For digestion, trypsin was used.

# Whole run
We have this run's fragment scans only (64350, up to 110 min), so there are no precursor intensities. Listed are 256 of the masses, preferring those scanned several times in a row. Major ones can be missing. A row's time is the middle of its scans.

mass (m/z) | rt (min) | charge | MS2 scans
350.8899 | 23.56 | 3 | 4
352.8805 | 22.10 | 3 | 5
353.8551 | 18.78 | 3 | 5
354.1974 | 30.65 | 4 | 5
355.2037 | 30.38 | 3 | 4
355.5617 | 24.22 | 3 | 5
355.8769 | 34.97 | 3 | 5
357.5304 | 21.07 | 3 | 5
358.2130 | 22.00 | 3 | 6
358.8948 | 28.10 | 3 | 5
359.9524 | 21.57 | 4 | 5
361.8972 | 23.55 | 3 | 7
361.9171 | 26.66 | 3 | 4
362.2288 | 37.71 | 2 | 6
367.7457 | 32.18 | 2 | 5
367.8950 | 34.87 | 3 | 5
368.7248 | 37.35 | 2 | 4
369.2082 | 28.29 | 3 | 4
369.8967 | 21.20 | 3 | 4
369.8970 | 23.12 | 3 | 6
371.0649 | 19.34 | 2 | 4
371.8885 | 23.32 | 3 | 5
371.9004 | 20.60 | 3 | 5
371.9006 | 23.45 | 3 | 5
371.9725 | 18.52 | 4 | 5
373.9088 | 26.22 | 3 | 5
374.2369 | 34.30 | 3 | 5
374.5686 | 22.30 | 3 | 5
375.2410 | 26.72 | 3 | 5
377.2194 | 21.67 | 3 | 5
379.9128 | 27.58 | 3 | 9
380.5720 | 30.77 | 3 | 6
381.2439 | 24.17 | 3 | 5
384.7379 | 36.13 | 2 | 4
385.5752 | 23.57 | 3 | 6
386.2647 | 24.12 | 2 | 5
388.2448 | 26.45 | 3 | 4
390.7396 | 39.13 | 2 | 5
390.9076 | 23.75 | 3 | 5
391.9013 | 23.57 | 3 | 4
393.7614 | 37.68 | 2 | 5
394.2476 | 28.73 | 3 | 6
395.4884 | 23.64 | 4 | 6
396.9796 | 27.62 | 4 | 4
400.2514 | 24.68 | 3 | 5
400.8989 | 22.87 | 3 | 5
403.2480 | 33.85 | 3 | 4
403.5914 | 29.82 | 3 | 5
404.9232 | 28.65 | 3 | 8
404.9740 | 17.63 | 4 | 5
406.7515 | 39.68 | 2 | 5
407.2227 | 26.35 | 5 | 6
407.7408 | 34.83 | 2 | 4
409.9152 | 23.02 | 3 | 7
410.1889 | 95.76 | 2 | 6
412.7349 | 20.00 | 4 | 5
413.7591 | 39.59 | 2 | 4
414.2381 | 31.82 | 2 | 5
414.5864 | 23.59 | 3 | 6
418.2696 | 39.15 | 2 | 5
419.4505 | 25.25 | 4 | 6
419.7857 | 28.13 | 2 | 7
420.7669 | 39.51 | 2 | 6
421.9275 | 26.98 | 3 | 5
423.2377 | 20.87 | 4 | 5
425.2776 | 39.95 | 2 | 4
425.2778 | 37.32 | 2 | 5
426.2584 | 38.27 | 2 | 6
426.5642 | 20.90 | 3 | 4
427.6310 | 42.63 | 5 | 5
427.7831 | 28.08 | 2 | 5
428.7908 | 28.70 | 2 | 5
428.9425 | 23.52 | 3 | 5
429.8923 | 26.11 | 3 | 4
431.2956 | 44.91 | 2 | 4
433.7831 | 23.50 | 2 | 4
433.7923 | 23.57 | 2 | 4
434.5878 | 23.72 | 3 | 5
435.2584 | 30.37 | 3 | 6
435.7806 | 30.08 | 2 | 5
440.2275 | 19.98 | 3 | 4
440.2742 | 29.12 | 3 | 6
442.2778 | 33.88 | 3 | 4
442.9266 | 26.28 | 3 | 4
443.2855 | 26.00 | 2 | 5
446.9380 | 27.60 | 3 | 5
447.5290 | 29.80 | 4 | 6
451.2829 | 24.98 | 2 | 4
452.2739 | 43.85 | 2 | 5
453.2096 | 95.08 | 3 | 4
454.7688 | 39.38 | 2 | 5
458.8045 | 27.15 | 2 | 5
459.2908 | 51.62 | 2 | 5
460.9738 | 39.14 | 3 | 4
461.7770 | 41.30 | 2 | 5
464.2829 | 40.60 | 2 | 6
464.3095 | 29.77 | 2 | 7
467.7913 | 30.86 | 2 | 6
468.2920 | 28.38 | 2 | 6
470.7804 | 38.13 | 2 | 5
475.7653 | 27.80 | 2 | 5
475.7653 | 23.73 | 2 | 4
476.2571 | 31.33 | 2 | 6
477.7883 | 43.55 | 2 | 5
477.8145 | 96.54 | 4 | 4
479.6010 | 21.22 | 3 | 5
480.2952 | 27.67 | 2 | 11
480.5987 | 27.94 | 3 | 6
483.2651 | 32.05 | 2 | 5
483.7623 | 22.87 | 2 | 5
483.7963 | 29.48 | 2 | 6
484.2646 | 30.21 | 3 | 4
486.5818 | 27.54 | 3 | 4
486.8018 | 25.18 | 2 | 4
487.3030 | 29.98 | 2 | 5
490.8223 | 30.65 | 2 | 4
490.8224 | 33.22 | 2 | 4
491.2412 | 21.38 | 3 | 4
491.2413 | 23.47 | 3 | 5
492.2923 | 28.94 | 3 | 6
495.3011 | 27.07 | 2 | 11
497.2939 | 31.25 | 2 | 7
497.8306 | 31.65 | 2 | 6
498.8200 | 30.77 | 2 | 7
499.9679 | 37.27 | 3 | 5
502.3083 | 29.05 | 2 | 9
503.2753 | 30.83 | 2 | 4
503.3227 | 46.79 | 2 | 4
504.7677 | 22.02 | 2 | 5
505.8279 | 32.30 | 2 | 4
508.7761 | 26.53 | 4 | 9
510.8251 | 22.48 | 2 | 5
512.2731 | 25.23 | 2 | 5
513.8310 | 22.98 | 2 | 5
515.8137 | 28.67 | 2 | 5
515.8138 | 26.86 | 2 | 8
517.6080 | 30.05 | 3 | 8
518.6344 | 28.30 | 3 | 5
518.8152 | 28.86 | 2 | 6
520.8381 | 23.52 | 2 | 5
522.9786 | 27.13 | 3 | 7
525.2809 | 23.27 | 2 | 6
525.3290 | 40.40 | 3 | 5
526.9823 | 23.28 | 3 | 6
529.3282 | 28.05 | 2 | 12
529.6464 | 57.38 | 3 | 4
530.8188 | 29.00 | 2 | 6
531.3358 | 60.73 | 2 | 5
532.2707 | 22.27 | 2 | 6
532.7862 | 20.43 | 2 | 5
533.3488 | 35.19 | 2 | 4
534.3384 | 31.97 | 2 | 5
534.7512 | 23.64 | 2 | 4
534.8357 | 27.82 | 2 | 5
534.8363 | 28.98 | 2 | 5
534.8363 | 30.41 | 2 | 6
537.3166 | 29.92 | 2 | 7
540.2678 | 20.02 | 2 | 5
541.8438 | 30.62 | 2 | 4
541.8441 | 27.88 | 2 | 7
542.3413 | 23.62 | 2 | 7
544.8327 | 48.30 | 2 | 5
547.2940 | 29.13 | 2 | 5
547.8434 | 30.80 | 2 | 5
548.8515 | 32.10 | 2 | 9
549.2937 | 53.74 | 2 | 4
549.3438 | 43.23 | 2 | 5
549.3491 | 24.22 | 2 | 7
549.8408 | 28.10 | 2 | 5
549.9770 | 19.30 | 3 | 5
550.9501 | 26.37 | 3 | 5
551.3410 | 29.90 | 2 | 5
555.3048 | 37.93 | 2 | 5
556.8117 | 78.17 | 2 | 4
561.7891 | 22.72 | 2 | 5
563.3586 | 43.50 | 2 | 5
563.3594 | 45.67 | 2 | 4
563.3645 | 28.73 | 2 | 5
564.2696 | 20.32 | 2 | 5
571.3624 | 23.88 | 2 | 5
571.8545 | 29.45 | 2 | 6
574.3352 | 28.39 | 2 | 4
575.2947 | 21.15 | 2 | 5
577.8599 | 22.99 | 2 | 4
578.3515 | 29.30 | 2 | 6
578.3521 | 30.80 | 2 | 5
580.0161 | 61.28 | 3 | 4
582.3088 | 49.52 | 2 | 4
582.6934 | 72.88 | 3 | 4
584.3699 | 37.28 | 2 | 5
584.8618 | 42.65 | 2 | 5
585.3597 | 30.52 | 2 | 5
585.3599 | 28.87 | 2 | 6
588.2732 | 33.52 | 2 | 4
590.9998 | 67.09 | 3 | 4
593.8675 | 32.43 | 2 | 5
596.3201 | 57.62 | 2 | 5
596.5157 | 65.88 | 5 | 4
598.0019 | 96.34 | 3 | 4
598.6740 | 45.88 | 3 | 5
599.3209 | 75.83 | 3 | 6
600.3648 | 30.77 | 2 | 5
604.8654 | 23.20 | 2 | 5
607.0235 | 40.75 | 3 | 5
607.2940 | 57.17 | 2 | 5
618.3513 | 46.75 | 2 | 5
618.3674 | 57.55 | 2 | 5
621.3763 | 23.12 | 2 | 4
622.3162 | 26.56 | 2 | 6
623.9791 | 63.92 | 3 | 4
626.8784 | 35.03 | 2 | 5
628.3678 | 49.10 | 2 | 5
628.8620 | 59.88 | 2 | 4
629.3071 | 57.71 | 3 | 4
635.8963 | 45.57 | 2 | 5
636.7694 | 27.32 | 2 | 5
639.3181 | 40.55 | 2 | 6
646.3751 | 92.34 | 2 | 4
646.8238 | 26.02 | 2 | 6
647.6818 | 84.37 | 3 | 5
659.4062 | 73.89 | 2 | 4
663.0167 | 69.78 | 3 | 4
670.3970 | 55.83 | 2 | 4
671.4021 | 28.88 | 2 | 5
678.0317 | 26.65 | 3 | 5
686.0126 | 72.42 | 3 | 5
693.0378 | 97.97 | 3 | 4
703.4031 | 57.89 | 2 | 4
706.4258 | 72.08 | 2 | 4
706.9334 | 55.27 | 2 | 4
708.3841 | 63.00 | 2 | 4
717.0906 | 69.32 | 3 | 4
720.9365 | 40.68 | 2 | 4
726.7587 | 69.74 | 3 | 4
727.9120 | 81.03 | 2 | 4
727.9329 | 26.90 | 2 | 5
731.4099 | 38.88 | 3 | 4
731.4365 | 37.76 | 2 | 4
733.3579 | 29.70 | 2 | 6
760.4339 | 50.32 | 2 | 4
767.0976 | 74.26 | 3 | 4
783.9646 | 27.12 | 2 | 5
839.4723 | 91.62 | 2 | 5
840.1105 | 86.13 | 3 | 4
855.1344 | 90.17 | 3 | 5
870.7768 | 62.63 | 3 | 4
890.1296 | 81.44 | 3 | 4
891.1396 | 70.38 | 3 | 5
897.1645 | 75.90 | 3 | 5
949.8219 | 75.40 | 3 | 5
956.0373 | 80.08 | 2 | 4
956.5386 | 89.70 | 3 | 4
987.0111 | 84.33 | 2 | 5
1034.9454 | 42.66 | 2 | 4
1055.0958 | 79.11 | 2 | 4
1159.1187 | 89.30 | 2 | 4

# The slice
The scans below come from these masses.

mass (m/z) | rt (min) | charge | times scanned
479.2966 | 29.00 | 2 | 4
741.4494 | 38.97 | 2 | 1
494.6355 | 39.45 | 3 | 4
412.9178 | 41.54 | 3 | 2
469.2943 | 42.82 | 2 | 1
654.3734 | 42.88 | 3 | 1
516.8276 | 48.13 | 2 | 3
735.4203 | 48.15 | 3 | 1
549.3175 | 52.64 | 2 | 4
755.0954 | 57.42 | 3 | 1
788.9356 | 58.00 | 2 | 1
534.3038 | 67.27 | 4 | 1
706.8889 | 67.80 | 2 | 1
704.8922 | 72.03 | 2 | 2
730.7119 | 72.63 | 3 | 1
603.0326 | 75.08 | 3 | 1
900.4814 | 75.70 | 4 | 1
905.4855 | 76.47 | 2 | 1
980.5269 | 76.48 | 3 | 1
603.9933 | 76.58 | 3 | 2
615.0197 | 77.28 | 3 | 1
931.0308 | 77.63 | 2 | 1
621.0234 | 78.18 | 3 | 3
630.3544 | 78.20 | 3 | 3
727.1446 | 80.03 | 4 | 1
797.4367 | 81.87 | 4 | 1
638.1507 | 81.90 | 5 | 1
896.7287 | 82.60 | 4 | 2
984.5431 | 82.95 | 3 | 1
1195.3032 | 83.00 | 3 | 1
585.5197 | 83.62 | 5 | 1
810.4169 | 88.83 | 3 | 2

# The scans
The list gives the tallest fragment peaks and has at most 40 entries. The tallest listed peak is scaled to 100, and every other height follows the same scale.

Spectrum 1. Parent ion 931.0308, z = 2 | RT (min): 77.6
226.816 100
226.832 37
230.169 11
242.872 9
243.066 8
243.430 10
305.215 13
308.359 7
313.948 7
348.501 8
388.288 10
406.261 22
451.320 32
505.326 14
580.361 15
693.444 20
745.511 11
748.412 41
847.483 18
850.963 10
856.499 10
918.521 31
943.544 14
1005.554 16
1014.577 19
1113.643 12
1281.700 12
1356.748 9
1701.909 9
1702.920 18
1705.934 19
Best match: [TMTpro]-TVQDVASYLEK[TMTpro]
Reliability: confident
Interpreted peaks: 305.215 is whole tag, 406.261 is b1, 451.320 is y1, 505.326 is b2, 580.361 is y2, 693.444 is y3, 748.412 is b4, 847.483 is b5, 856.499 is y4, 918.521 is b6, 943.544 is y5, 1005.554 is b7, 1014.577 is y6, 1113.643 is y7, 1281.700 is b9

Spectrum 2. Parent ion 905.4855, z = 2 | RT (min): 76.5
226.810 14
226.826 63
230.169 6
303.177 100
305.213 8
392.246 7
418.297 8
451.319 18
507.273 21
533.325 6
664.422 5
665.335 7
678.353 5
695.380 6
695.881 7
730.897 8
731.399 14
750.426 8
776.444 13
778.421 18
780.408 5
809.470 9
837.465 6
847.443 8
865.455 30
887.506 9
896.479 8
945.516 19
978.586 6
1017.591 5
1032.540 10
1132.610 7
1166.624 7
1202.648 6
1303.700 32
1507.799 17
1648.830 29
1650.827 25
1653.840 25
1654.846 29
Best match: [TMTpro]-SDTGLSPGLFLDQR
Reliability: confident
Interpreted peaks: 303.177 is y2, 305.213 is whole tag, 392.246 is b1, 507.273 is b2, 665.335 is b4, 678.353 is y5, 750.426 is a5, 778.421 is b5, 837.465 is a6, 847.443 is b6-H2O, 865.455 is b6, 896.479 is parent-H2O++, 945.516 is y8, 1032.540 is y9, 1132.610 is b9, 1202.648 is y11, 1303.700 is y12, 1507.799 is b12

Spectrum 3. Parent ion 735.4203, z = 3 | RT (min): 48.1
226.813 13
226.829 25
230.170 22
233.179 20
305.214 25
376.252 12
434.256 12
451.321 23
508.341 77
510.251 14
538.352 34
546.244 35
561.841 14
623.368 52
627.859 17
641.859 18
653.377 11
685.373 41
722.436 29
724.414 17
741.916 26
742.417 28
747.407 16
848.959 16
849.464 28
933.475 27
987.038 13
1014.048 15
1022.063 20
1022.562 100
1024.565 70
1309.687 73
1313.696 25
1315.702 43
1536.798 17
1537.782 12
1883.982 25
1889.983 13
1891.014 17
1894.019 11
Best match: [TMTpro]-EK[TMTpro]QQC[Carbamidomethyl]SLVDGK[TMTpro]
Reliability: confident
Interpreted peaks: 305.214 is whole tag, 434.256 is b1, 451.321 is y1, 508.341 is y2, 561.841 is b4++, 623.368 is y3, 641.859 is b5++, 685.373 is b6++, 722.436 is y4, 741.916 is b7++, 742.417 is b7++ 13C, 848.959 is b9++, 849.464 is b9++ 13C

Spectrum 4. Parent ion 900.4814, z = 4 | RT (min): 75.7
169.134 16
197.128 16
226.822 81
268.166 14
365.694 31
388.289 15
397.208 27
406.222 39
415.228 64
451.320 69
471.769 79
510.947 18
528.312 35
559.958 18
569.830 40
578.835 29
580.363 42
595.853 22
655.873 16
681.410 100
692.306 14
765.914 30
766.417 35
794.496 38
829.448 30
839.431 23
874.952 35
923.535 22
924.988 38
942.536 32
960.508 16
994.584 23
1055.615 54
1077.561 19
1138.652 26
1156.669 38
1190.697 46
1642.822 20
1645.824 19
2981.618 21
Best match: [TMTpro]-NSHSVIITPGYGM[Oxidation]AVAQAQYPVAEITEK[TMTpro]
Reliability: confident
Interpreted peaks: 169.134 is PV-CO internal, 197.128 is PV internal, 268.166 is PVA internal, 365.694 is b4++, 397.208 is PVAE internal, 406.222 is b5-H2O++, 415.228 is b5++, 451.320 is y1, 471.769 is b6++, 528.312 is b7++, 569.830 is b8-H2O++, 578.835 is b8++, 580.363 is y2, 595.853 is y8++, 655.873 is b10++, 681.410 is y3, 765.914 is b12++, 766.417 is b12++ 13C, 794.496 is y4, 829.448 is b5, 839.431 is b13++, 874.952 is b14++, 923.535 is y5, 942.536 is b6, 994.584 is y6, 1055.615 is b7, 1138.652 is b8-H2O, 1156.669 is b8, 1190.697 is y8

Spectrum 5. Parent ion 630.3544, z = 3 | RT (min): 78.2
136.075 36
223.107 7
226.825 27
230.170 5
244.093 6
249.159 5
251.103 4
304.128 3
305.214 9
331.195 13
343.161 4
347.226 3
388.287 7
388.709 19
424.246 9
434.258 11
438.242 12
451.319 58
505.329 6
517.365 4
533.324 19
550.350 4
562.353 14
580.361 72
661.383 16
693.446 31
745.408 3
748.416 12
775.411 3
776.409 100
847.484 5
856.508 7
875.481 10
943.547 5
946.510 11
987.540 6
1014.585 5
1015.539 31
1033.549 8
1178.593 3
Compared with scan 1, the neutral mass is about 27.99 Da heavier. Shared peaks include that scan's y1, y2, y3, y4, y5 and y6. Shifted by that mass: that scan's b1 to 434.258, b2 to 533.324, b4 to 776.409, b5 to 875.481, b6 to 946.510.
Best match: [TMTpro]-T[Formyl]VQDVASYLEK[TMTpro]
Reliability: probable
Interpreted peaks: 136.075 is imm. Y, 223.107 is SY-CO internal, 244.093 is QD internal, 251.103 is SY internal, 305.214 is whole tag, 343.161 is VQD internal, 347.226 is y3++, 434.258 is b1, 451.319 is y1, 505.329 is a2, 533.324 is b2, 562.353 is y2-H2O, 580.361 is y2, 661.383 is b3, 693.446 is y3, 748.416 is a4, 776.409 is b4, 847.484 is a5, 856.508 is y4, 875.481 is b5, 943.547 is y5, 946.510 is b6, 1014.585 is y6, 1015.539 is b7-H2O, 1033.549 is b7, 1178.593 is b8-H2O

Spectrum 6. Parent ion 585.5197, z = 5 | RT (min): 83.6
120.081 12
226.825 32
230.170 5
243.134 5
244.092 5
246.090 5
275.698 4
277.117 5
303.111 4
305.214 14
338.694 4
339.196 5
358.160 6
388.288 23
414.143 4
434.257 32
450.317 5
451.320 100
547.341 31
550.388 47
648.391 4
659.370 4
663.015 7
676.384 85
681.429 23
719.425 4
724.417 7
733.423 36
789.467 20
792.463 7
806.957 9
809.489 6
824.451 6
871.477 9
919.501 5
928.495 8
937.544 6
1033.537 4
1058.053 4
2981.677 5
Best match: [TMTpro]-EIELEDK[TMTpro]FENMGAQMVK[TMTpro]
Reliability: confident
Interpreted peaks: 120.081 is imm. F, 243.134 is IE internal, 244.092 is EN internal, 246.090 is NM internal, 275.698 is y2++, 277.117 is FE internal, 303.111 is NMG internal, 305.214 is whole tag, 358.160 is LED internal, 434.257 is b1, 451.320 is y1, 547.341 is b2, 550.388 is y2, 648.391 is a3, 676.384 is b3, 681.429 is y3, 724.417 is b7-H2O++, 733.423 is b7++, 789.467 is b4, 792.463 is y4-NH3, 806.957 is b8++, 809.489 is y4, 824.451 is EDK[TMTpro]F internal, 871.477 is b9++, 919.501 is b10-H2O++, 928.495 is b10++, 937.544 is y6, 1033.537 is b6, 1058.053 is b13++

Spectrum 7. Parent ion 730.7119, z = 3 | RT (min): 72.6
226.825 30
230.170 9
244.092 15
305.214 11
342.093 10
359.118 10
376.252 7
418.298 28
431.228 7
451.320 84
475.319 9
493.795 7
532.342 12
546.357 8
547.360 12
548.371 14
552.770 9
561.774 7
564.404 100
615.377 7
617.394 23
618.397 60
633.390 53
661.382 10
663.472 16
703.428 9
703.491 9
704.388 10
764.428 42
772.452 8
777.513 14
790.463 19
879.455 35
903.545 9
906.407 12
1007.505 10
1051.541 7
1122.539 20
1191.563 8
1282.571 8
Best match: [TMTpro]-LGGTMDQDC[Carbamidomethyl]MNVLK[TMTpro]
Reliability: confident
Interpreted peaks: 244.092 is DQ internal, 305.214 is whole tag, 359.118 is DQD internal, 418.298 is b1, 451.320 is y1, 475.319 is b2, 532.342 is b3, 564.404 is y2, 615.377 is b4-H2O, 633.390 is b4, 663.472 is y3, 764.428 is b5, 777.513 is y4, 879.455 is b6, 1007.505 is b7, 1122.539 is b8, 1282.571 is b9

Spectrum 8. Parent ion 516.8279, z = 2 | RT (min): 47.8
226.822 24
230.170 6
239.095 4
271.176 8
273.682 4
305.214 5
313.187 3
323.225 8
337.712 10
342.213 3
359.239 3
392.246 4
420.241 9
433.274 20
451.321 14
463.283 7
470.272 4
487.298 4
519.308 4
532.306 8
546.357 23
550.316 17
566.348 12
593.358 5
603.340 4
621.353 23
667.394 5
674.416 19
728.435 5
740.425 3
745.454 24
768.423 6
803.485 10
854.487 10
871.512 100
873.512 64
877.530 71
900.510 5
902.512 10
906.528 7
Best match: [TMTpro]-GAIQALR
Reliability: probable
Interpreted peaks: 271.176 is y2-NH3, 305.214 is whole tag, 342.213 is y3-NH3, 359.239 is y3, 433.274 is b2, 470.272 is y4-NH3, 487.298 is y4, 546.357 is b3, 674.416 is b4, 745.454 is b5
Another precursor seems to contribute: [TMTpro]-SASAFNTDK[TMTpro] (3+), giving 451.321 is y1, 463.283 is b2, 550.316 is b3, 566.348 is y2, 621.353 is b4, 667.394 is y3, 768.423 is b5

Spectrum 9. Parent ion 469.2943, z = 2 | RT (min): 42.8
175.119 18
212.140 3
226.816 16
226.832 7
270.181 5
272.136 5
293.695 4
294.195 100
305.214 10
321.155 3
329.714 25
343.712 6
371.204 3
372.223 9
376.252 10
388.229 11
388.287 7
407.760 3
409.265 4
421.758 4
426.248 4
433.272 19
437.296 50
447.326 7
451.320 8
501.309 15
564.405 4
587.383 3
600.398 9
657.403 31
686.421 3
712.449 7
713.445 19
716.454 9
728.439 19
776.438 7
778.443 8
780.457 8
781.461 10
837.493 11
Best match: not identified

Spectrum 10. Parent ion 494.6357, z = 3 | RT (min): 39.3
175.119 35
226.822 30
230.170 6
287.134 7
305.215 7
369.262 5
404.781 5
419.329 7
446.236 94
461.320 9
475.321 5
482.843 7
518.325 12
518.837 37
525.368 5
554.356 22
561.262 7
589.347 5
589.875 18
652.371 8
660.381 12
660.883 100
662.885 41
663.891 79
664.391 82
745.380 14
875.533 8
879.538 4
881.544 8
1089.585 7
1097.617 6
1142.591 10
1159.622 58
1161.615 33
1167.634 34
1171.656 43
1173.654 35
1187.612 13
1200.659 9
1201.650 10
Best match: [TMTpro]-K[TMTpro]AIDAAER
Reliability: confident
Interpreted peaks: 175.119 is y1, 287.134 is y2-NH3, 305.215 is whole tag, 369.262 is b1++, 404.781 is b2++, 446.236 is y4, 461.320 is b3++, 518.837 is b4++, 554.356 is b5++, 561.262 is y5, 589.875 is b6++, 745.380 is y7

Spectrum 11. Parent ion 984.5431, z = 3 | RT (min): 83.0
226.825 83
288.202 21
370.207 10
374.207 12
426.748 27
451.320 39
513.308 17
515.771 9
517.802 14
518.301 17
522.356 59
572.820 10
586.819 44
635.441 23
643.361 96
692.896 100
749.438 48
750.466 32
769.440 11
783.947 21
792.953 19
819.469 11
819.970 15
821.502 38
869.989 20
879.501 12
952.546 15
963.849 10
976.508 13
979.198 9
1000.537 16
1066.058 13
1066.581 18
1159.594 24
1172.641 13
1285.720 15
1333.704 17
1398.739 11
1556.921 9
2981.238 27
Best match: [TMTpro]-NRGDQTPVLVISATENMADIAK[TMTpro]
Reliability: confident
Interpreted peaks: 374.207 is b4++, 451.320 is y1, 522.356 is y2, 586.819 is b8++, 635.441 is y3, 643.361 is b9++, 692.896 is b10++, 749.438 is b11++, 750.466 is y4, 783.947 is b12-H2O++, 792.953 is b12++, 819.469 is b13-H2O++, 819.970 is b13-H2O++ 13C, 821.502 is y5, 869.989 is b14-H2O++, 952.546 is y6, 976.508 is b6, 1000.537 is b16++, 1066.058 is b17++, 1066.581 is y7, 1172.641 is b8, 1285.720 is b9

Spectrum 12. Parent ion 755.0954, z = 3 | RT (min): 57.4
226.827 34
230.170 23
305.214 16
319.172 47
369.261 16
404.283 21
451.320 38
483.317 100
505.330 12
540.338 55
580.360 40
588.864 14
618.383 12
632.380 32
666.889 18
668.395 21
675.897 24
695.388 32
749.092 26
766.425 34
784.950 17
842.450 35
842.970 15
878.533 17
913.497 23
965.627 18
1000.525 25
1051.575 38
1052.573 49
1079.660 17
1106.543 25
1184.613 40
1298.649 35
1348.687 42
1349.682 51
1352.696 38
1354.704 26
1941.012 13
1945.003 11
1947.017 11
Best match: [TMTpro]-K[TMTpro]IDNPSSFADEK[TMTpro]
Reliability: confident
Interpreted peaks: 305.214 is whole tag, 369.261 is b1++, 451.320 is y1, 483.317 is b3++, 540.338 is b4++, 580.360 is y2, 588.864 is b5++, 632.380 is b6++, 666.889 is b7-H2O++, 675.897 is b7++, 695.388 is y3, 749.092 is parent-H2O+++, 766.425 is y4, 784.950 is b9++, 913.497 is y5, 965.627 is b3, 1000.525 is y6, 1079.660 is b4, 1184.613 is y8, 1298.649 is y9

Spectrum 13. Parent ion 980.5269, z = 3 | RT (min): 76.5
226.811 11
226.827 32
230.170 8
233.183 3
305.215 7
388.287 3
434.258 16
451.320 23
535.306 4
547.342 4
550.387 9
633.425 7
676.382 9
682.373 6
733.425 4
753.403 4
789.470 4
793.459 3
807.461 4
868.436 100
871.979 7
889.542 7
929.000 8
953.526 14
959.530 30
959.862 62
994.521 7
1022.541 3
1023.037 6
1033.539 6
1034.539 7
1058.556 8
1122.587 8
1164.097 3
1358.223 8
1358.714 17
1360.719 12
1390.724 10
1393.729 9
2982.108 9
Against scan 6, this peptide measures about 16.00 Da heavier. The peaks in common include that scan's b1, b2, b3, b4, b6, b7++, y1 and y2.
Best match: [TMTpro]-EIELEDK[TMTpro]FENMGAQM[Oxidation]VK[TMTpro]
Reliability: confident
Interpreted peaks: 305.215 is whole tag, 434.258 is b1, 451.320 is y1, 547.342 is b2, 550.387 is y2, 633.425 is y3-CH4SO, 676.382 is b3, 733.425 is b7++, 789.470 is b4, 889.542 is y6-CH4SO, 1022.541 is b12++, 1023.037 is b12++ 13C, 1033.539 is b6, 1034.539 is b6 13C

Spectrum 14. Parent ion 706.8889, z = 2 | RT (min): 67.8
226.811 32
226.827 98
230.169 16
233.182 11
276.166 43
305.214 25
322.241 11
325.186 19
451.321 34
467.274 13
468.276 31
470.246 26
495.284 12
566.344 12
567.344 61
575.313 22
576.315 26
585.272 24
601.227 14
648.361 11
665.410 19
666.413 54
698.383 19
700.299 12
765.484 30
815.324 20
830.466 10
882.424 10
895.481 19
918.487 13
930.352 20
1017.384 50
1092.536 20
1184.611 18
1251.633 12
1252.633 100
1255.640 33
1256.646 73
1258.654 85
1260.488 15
Best match: [TMTpro]-W[Trp->Kynurenin]TLEGIETR
Reliability: unlikely
Alternatives: [TMTpro]-W[Trp->Kynurenin]TIEGIETR (unlikely)
I/L variants: identical fragment masses.
Interpreted peaks for the leading candidate: 276.166 is y2, 305.214 is whole tag, 495.284 is b1, 575.313 is y5, 895.481 is b5, 918.487 is y8

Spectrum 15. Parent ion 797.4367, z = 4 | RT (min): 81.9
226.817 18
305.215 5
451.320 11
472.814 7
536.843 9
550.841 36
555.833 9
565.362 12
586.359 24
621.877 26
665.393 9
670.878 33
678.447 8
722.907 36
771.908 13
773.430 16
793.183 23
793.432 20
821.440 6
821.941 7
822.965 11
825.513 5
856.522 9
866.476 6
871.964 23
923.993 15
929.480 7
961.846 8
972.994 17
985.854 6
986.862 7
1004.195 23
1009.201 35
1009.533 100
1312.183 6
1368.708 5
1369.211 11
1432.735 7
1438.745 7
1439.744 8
Best match: [TMTpro]-LRELGVQAASDTVSDTEREFLNK[TMTpro]
Reliability: confident
Interpreted peaks: 305.215 is whole tag, 451.320 is y1, 550.841 is b7++, 555.833 is y6++, 565.362 is y2, 586.359 is b8++, 621.877 is b9++, 665.393 is b10++, 670.878 is y8++, 678.447 is y3, 722.907 is b11++, 771.908 is y10++, 773.430 is b12++, 793.183 is parent-NH3++++, 793.432 is parent-NH3++++ 13C, 821.440 is y11++, 821.941 is y11++ 13C, 822.965 is b13++, 825.513 is y4, 856.522 is b5-NH3, 866.476 is b14++, 871.964 is y12++, 923.993 is b15++, 929.480 is y13++, 972.994 is y14++, 1368.708 is b22++, 1369.211 is b22++ 13C, 1438.745 is y9-NH3, 1439.744 is y9-NH3 13C

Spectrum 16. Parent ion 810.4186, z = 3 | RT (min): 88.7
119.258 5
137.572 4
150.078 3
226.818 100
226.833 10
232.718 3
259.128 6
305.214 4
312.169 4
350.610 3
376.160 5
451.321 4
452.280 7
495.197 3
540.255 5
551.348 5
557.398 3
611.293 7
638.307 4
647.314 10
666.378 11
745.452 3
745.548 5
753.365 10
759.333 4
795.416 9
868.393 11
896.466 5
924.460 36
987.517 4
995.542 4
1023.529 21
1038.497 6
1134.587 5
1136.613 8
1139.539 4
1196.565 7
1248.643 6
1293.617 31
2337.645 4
Best match: [TMTpro]-FVDEEVLPGTGLDAAAFW[Dioxidation]R
Reliability: probable
Interpreted peaks: 305.214 is whole tag, 376.160 is y2-NH3, 452.280 is b1, 540.255 is y3, 551.348 is b2, 611.293 is y4, 638.307 is y12-H2O++, 647.314 is y12++, 666.378 is b3, 753.365 is y6, 795.416 is b4, 868.393 is y7, 896.466 is a5, 924.460 is b5, 1023.529 is b6, 1038.497 is y9, 1136.613 is b7, 1139.539 is y10, 1196.565 is y11, 1293.617 is y12

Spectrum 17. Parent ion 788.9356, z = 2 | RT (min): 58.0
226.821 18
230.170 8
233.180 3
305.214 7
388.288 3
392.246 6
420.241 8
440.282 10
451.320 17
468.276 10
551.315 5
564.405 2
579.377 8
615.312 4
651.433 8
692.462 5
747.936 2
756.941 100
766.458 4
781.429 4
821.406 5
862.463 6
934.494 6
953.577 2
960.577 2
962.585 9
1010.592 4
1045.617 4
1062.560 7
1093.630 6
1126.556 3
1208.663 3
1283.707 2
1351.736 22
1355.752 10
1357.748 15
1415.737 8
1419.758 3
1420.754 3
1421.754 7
Best match: [TMTpro]-DM[Oxidation]GGGFLQK[TMTpro]
Reliability: probable
Interpreted peaks: 305.214 is whole tag, 392.246 is a1, 420.241 is b1, 451.320 is y1, 579.377 is y2, 692.462 is y3, 756.941 is parent-CH4SO++, 821.406 is b6-CH4SO, 934.494 is b7-CH4SO, 953.577 is y6, 1010.592 is y7, 1062.560 is b8-CH4SO, 1093.630 is y8-CH4SO, 1126.556 is b8

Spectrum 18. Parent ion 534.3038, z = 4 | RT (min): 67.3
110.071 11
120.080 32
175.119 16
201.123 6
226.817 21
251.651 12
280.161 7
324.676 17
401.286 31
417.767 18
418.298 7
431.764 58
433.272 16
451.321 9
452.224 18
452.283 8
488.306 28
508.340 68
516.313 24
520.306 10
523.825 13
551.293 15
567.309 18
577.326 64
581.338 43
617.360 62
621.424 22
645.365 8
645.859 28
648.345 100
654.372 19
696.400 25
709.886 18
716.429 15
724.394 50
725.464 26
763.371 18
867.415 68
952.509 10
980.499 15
Best match: [TMTpro]-LIGHHIADEQVTDILR
Reliability: confident
Interpreted peaks: 110.071 is imm. H, 175.119 is y1, 401.286 is y3, 418.298 is b1, 431.764 is b5++, 488.306 is b6++, 516.313 is y4, 523.825 is b7++, 581.338 is b8++, 617.360 is y5, 645.859 is b9++, 709.886 is b10++, 716.429 is y6, 725.464 is b4
Another precursor seems to contribute: [TMTpro]-QSGFLDPVNYR (3+), giving 452.224 is y3, 520.306 is b2, 551.293 is y4, 577.326 is b3, 648.345 is y5, 724.394 is b4, 763.371 is y6, 952.509 is b6

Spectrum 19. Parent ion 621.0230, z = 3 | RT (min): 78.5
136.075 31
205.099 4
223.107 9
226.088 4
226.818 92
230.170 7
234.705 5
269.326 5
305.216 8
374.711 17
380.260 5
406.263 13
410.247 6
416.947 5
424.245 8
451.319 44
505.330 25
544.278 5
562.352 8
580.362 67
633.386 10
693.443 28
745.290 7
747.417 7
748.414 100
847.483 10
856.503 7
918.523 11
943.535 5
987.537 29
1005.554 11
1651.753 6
Same neutral mass as scan 1, at another charge. Recurring here: scan 1's b5, b6, b7, y1, y2, y3, y4 and y5.
Best match: [TMTpro]-TVQDVASYLEK[TMTpro]
Reliability: confident
Interpreted peaks: 136.075 is imm. Y, 305.216 is whole tag, 406.263 is b1, 451.319 is y1, 505.330 is b2, 562.352 is y2-H2O, 580.362 is y2, 633.386 is b3, 693.443 is y3, 748.414 is b4, 847.483 is b5, 856.503 is y4, 918.523 is b6, 943.535 is y5, 987.537 is b7-H2O, 1005.554 is b7

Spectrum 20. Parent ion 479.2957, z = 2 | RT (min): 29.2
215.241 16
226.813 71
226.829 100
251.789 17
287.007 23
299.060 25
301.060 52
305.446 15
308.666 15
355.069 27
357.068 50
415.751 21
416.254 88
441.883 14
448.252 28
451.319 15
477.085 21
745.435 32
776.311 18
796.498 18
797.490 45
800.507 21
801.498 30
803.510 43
Best match: no peptide assigned

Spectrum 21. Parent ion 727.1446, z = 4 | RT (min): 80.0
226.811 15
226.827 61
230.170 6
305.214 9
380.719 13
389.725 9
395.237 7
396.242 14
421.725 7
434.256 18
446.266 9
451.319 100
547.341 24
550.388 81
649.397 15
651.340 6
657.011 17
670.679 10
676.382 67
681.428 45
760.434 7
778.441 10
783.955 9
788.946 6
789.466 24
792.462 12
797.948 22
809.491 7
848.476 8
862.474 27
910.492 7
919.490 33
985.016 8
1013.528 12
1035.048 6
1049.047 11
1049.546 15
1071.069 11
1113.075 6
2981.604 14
Compared with scan 6, this peptide measures about 18.01 Da lighter. Shared peaks include scan 6's b1, b2, b3, b4, y1, y2, y3 and y4. Moved by the same mass, divided by the ion's charge: that scan's b8++ to 797.948, b9++ to 862.474, b10++ to 919.490, b13++ to 1049.047.
Best match: [TMTpro]-EIELED[Dehydrated]K[TMTpro]FENMGAQMVK[TMTpro]
Reliability: possible
Alternatives: [TMTpro]-EIELE[Dehydrated]DK[TMTpro]FENMGAQMVK[TMTpro] (unlikely)
Localization is not certain.
Interpreted peaks for the leading candidate: 305.214 is whole tag, 434.256 is b1, 451.319 is y1, 547.341 is b2, 550.388 is y2, 676.382 is b3, 681.428 is y3, 788.946 is b8-H2O++, 789.466 is b4, 792.462 is y4-NH3, 797.948 is b8++, 809.491 is y4, 862.474 is b9++, 910.492 is b10-H2O++, 919.490 is b10++, 985.016 is b11++, 1013.528 is b12++, 1049.047 is b13++, 1049.546 is b13++ 13C, 1113.075 is b14++

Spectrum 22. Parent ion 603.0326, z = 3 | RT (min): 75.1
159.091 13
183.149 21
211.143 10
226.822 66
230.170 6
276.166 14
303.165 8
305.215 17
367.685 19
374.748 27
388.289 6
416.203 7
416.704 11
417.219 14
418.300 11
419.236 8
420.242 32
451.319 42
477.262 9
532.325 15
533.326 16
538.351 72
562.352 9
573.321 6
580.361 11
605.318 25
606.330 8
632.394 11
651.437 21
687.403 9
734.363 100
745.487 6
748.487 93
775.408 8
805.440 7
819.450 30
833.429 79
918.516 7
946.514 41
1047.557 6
Best match: [TMTpro]-N[Deamidated]GQEVLIPLSK[TMTpro]
Reliability: confident
Interpreted peaks: 183.149 is IP-CO internal, 211.143 is IP internal, 305.215 is whole tag, 374.748 is y4++, 420.242 is b1, 451.319 is y1, 477.262 is b2, 538.351 is y2, 605.318 is b3, 651.437 is y3, 734.363 is b4, 748.487 is y4, 805.440 is a5, 833.429 is b5, 918.516 is a6, 946.514 is b6

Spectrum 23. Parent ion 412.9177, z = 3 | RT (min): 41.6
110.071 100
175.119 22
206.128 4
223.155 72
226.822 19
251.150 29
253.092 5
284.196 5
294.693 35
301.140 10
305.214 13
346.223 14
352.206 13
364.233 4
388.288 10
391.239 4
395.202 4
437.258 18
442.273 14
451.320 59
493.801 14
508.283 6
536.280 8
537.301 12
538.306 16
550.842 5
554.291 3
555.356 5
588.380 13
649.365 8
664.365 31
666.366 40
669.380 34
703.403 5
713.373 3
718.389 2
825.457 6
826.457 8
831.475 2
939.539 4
Best match: HILGLDHK[TMTpro]
Reliability: confident
Interpreted peaks: 110.071 is imm. H, 223.155 is a2, 251.150 is b2, 253.092 is DH internal, 284.196 is ILG internal, 294.693 is y2++, 305.214 is whole tag, 346.223 is b3-H2O, 352.206 is y3++, 364.233 is b3, 437.258 is y5++, 451.320 is y1, 493.801 is y6++, 588.380 is y2, 649.365 is b6, 703.403 is y3

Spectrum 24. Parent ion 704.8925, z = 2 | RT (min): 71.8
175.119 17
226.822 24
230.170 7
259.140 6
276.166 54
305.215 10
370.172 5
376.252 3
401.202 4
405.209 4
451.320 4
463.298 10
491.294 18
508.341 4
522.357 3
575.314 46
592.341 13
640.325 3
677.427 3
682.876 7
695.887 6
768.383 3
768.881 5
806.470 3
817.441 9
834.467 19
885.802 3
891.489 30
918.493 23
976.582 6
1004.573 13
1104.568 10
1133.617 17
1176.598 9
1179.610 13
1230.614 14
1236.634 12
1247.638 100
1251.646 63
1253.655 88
Best match: [TMTpro]-WTLEGIETR
Reliability: possible
Alternatives: [TMTpro]-WTIEGIETR (possible)
I/L variants: identical fragment masses.
Interpreted peaks for the leading candidate: 175.119 is y1, 259.140 is y2-NH3, 276.166 is y2, 305.215 is whole tag, 401.202 is TLEG internal, 405.209 is y3, 463.298 is a1, 491.294 is b1, 575.314 is y5, 592.341 is b2, 677.427 is a3, 695.887 is parent-H2O++, 806.470 is a4, 817.441 is y7, 834.467 is b4, 891.489 is b5, 918.493 is y8, 976.582 is a6, 1004.573 is b6, 1133.617 is b7

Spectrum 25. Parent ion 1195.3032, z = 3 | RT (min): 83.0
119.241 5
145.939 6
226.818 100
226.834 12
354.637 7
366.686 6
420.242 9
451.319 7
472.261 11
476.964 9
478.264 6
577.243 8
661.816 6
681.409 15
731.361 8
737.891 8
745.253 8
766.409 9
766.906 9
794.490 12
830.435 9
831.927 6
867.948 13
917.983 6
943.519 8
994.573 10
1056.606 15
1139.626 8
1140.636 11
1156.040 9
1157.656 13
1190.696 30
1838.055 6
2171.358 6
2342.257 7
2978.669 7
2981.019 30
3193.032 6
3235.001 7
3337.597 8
Relative to scan 4, this peptide measures about 15.01 Da lighter. Shared peaks include scan 4's y1, y3, y4, y6 and y8. Shifted by that mass, divided by the ion's charge: that scan's b13++ to 831.927.
Best match: [TMTpro]-N[Deamidated]SHSVIITPGYGMAVAQAQYPVAEITEK[TMTpro]
Reliability: confident
Interpreted peaks: 420.242 is b1, 451.319 is y1, 472.261 is b6++, 577.243 is PGYGMA internal, 681.409 is y3, 731.361 is b4, 737.891 is b11++, 766.409 is b12++, 766.906 is b12++ 13C, 794.490 is y4, 830.435 is b5, 831.927 is b13++, 943.519 is b6, 994.573 is y6, 1056.606 is b7, 1139.626 is b8-H2O, 1140.636 is b8-NH3, 1157.656 is b8, 1190.696 is y8

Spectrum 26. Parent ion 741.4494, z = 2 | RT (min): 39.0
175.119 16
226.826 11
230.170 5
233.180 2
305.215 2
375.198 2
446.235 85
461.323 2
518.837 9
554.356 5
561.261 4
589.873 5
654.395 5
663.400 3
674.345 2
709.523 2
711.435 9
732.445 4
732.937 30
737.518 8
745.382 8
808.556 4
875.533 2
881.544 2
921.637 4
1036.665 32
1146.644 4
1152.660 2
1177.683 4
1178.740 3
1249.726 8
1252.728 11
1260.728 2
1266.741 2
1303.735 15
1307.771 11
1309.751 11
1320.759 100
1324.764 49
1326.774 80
The same neutral mass as scan 10, in a different charge state and at about the same time. Shared peaks include that scan's b4++, b5++, b6++, y1, y4, y5 and y7.
Best match: [TMTpro]-K[TMTpro]AIDAAER
Reliability: confident
Interpreted peaks: 175.119 is y1, 305.215 is whole tag, 375.198 is y3, 446.235 is y4, 518.837 is b4++, 554.356 is b5++, 561.261 is y5, 589.873 is b6++, 654.395 is b7++, 674.345 is y6, 709.523 is a1, 732.445 is parent-H2O++, 732.937 is parent-NH3++, 737.518 is b1, 745.382 is y7, 808.556 is b2, 921.637 is b3, 1036.665 is b4, 1178.740 is b6, 1307.771 is b7

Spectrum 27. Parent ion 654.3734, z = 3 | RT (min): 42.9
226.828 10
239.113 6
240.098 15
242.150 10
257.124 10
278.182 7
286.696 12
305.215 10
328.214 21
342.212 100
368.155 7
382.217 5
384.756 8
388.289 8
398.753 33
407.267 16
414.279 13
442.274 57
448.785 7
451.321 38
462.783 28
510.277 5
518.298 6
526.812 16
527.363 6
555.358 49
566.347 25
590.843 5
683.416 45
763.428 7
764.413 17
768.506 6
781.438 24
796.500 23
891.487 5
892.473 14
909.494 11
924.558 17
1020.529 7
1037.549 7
Best match: [TMTpro]-HLQLQQQQSDK[TMTpro]
Reliability: confident
Interpreted peaks: 242.150 is LQ internal, 257.124 is QQ internal, 278.182 is b2++, 305.215 is whole tag, 342.212 is b3++, 382.217 is y4-H2O++, 398.753 is b4++, 414.279 is a1, 442.274 is b1, 451.321 is y1, 462.783 is b5++, 510.277 is y6-H2O++, 518.298 is b6-NH3++, 526.812 is b6++, 527.363 is a2, 555.358 is b2, 566.347 is y2, 590.843 is b7++, 683.416 is b3, 763.428 is y4-H2O, 764.413 is y4-NH3, 768.506 is a4, 781.438 is y4, 796.500 is b4, 891.487 is y5-H2O, 892.473 is y5-NH3, 909.494 is y5, 924.558 is b5, 1020.529 is y6-NH3, 1037.549 is y6

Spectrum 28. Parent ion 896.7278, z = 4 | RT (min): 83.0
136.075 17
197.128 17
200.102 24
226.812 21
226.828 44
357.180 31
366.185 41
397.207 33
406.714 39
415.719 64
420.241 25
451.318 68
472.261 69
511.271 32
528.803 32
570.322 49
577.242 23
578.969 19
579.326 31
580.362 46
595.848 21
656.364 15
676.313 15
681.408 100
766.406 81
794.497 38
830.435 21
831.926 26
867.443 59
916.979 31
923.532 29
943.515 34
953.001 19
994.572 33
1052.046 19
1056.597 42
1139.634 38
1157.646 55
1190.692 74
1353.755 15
Same neutral mass as scan 25, in a different charge state and at about the same time. Recurring here: scan 25's b8, b12++, b13++, y1, y3, y4, y6 and y8.
Best match: [TMTpro]-N[Deamidated]SHSVIITPGYGMAVAQAQYPVAEITEK[TMTpro]
Reliability: confident
Interpreted peaks: 136.075 is imm. Y, 197.128 is PV internal, 200.102 is AQ internal, 357.180 is b4-H2O++, 366.185 is b4++, 397.207 is PVAE internal, 406.714 is b5-H2O++, 415.719 is b5++, 420.241 is b1, 451.318 is y1, 472.261 is b6++, 528.803 is b7++, 570.322 is b8-H2O++, 577.242 is PGYGMA internal, 579.326 is b8++, 580.362 is y2, 595.848 is y8++, 656.364 is b10++, 681.408 is y3, 766.406 is b12++, 794.497 is y4, 830.435 is b5, 831.926 is b13++, 867.443 is b14++, 916.979 is b15++, 923.532 is y5, 943.515 is b6, 994.572 is y6, 1052.046 is b18++, 1056.597 is b7, 1139.634 is b8-H2O, 1157.646 is b8, 1190.692 is y8, 1353.755 is y9

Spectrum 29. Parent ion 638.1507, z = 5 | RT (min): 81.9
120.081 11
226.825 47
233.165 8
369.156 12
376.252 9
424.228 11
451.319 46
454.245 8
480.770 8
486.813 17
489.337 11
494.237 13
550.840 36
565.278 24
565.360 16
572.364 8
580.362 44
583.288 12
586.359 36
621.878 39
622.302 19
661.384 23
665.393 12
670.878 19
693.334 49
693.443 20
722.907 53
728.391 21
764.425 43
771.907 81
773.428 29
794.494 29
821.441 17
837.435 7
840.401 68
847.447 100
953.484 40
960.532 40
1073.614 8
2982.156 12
The same neutral mass as scan 15, at another charge and at about the same time. The peaks in common include that scan's b10++, b11++, b12++, y1, y2, y8++, y10++ and y11++.
Best match: [TMTpro]-LRELGVQAASDTVSDTEREFLNK[TMTpro]
Reliability: confident
Interpreted peaks: 120.081 is imm. F, 451.319 is y1, 486.813 is b6++, 550.840 is b7++, 565.360 is y2, 586.359 is b8++, 621.878 is b9++, 665.393 is b10++, 670.878 is y8++, 722.907 is b11++, 728.391 is y9++, 764.425 is b12-H2O++, 771.907 is y10++, 773.428 is b12++, 821.441 is y11++

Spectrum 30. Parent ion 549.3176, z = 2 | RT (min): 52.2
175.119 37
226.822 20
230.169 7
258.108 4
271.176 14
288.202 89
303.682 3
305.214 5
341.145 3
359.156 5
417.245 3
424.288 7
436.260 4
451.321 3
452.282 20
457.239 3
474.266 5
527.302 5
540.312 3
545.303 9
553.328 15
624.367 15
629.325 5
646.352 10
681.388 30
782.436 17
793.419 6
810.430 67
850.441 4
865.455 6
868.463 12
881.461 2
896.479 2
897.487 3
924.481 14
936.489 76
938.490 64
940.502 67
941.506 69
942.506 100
Best match: [TMTpro]-FTAGEIR
Reliability: confident
Interpreted peaks: 175.119 is y1, 258.108 is AGE internal, 271.176 is y2-NH3, 288.202 is y2, 305.214 is whole tag, 359.156 is TAGE internal, 417.245 is y3, 424.288 is a1, 452.282 is b1, 457.239 is y4-NH3, 474.266 is y4, 540.312 is parent-H2O++, 545.303 is y5, 553.328 is b2, 624.367 is b3, 629.325 is y6-NH3, 646.352 is y6, 681.388 is b4, 782.436 is a5, 810.430 is b5

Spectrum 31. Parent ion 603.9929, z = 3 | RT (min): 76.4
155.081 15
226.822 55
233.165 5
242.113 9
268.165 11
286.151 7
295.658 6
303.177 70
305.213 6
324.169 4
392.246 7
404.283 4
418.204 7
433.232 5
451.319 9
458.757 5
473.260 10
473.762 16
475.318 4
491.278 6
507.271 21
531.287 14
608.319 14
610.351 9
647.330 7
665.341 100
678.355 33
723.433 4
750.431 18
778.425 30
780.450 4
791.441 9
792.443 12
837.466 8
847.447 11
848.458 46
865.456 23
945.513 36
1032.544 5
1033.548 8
The same neutral mass as scan 2, at another charge and at about the same time. The peaks in common include that scan's b2, b4, b5, b6, y2, y5, y8 and y9.
Best match: [TMTpro]-SDTGLSPGLFLDQR
Reliability: confident
Interpreted peaks: 155.081 is PG internal, 242.113 is SPG internal, 268.165 is PGL internal, 286.151 is y2-NH3, 303.177 is y2, 305.213 is whole tag, 392.246 is b1, 418.204 is y3, 473.260 is y8++, 507.271 is b2, 531.287 is y4, 608.319 is b3, 647.330 is b4-H2O, 665.341 is b4, 678.355 is y5, 750.431 is a5, 778.425 is b5, 791.441 is y6, 837.466 is a6, 847.447 is b6-H2O, 848.458 is y7, 865.456 is b6, 945.513 is y8, 1032.544 is y9

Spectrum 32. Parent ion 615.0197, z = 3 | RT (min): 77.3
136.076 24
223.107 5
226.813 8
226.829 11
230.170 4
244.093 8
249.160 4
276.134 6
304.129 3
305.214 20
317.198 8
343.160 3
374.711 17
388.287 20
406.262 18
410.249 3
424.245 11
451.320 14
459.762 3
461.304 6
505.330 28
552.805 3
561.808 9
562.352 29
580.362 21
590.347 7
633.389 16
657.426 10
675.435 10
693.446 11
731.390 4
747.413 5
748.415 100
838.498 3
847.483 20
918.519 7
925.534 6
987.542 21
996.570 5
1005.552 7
Relative to scan 1, this peptide measures about 18.01 Da lighter. The peaks in common include scan 1's b1, b2, b4, b5, b6, b7 and y1. Moved by the same mass: scan 1's y2 to 562.352, y3 to 675.435, y4 to 838.498, y5 to 925.534, y6 to 996.570.
Best match: [TMTpro]-TVQDVASYLE[Dehydrated]K[TMTpro]
Reliability: possible
Alternatives: [TMTpro]-TVQDVAS[Dehydrated]YLEK[TMTpro] (unlikely)
Localization is not certain.
Interpreted peaks for the leading candidate: 136.076 is imm. Y, 244.093 is QD internal, 305.214 is whole tag, 343.160 is VQD internal, 406.262 is b1, 451.320 is y1, 505.330 is b2, 562.352 is y2, 633.389 is b3, 657.426 is y3-H2O, 675.435 is y3, 731.390 is b4-NH3, 748.415 is b4, 838.498 is y4, 847.483 is b5, 918.519 is b6, 925.534 is y5, 987.542 is b7-H2O, 996.570 is y6, 1005.552 is b7

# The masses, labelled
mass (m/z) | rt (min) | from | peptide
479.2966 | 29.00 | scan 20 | unknown
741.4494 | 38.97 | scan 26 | [TMTpro]-K[TMTpro]AIDAAER
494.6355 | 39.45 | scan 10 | [TMTpro]-K[TMTpro]AIDAAER
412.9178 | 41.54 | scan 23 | HILGLDHK[TMTpro]
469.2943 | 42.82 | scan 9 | unknown
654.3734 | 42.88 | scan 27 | [TMTpro]-HLQLQQQQSDK[TMTpro]
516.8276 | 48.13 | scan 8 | [TMTpro]-GAIQALR
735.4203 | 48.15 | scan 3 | [TMTpro]-EK[TMTpro]QQC[Carbamidomethyl]SLVDGK[TMTpro]
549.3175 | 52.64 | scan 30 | [TMTpro]-FTAGEIR
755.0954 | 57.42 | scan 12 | [TMTpro]-K[TMTpro]IDNPSSFADEK[TMTpro]
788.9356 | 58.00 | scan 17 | [TMTpro]-DM[Oxidation]GGGFLQK[TMTpro]
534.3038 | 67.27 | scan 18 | [TMTpro]-LIGHHIADEQVTDILR
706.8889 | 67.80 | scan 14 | [TMTpro]-W[Trp->Kynurenin]TLEGIETR (only a guess)
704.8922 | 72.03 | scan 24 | [TMTpro]-WTLEGIETR (I or L uncertain)
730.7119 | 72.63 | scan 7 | [TMTpro]-LGGTMDQDC[Carbamidomethyl]MNVLK[TMTpro]
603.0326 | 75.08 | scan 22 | [TMTpro]-N[Deamidated]GQEVLIPLSK[TMTpro]
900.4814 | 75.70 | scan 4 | [TMTpro]-NSHSVIITPGYGM[Oxidation]AVAQAQYPVAEITEK[TMTpro]
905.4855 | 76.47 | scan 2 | [TMTpro]-SDTGLSPGLFLDQR
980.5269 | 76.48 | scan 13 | [TMTpro]-EIELEDK[TMTpro]FENMGAQM[Oxidation]VK[TMTpro]
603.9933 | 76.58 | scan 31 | [TMTpro]-SDTGLSPGLFLDQR
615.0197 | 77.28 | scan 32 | [TMTpro]-TVQDVASYLE[Dehydrated]K[TMTpro] (uncertain)
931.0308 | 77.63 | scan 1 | [TMTpro]-TVQDVASYLEK[TMTpro]
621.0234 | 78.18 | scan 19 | [TMTpro]-TVQDVASYLEK[TMTpro]
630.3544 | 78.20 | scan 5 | [TMTpro]-T[Formyl]VQDVASYLEK[TMTpro]
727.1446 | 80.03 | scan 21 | [TMTpro]-EIELED[Dehydrated]K[TMTpro]FENMGAQMVK[TMTpro] (site uncertain)
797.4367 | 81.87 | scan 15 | [TMTpro]-LRELGVQAASDTVSDTEREFLNK[TMTpro]
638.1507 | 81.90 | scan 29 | [TMTpro]-LRELGVQAASDTVSDTEREFLNK[TMTpro]
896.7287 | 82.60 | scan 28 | [TMTpro]-N[Deamidated]SHSVIITPGYGMAVAQAQYPVAEITEK[TMTpro]
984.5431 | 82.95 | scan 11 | [TMTpro]-NRGDQTPVLVISATENMADIAK[TMTpro]
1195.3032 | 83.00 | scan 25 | [TMTpro]-N[Deamidated]SHSVIITPGYGMAVAQAQYPVAEITEK[TMTpro]
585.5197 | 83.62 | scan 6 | [TMTpro]-EIELEDK[TMTpro]FENMGAQMVK[TMTpro]
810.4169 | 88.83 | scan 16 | [TMTpro]-FVDEEVLPGTGLDAAAFW[Dioxidation]R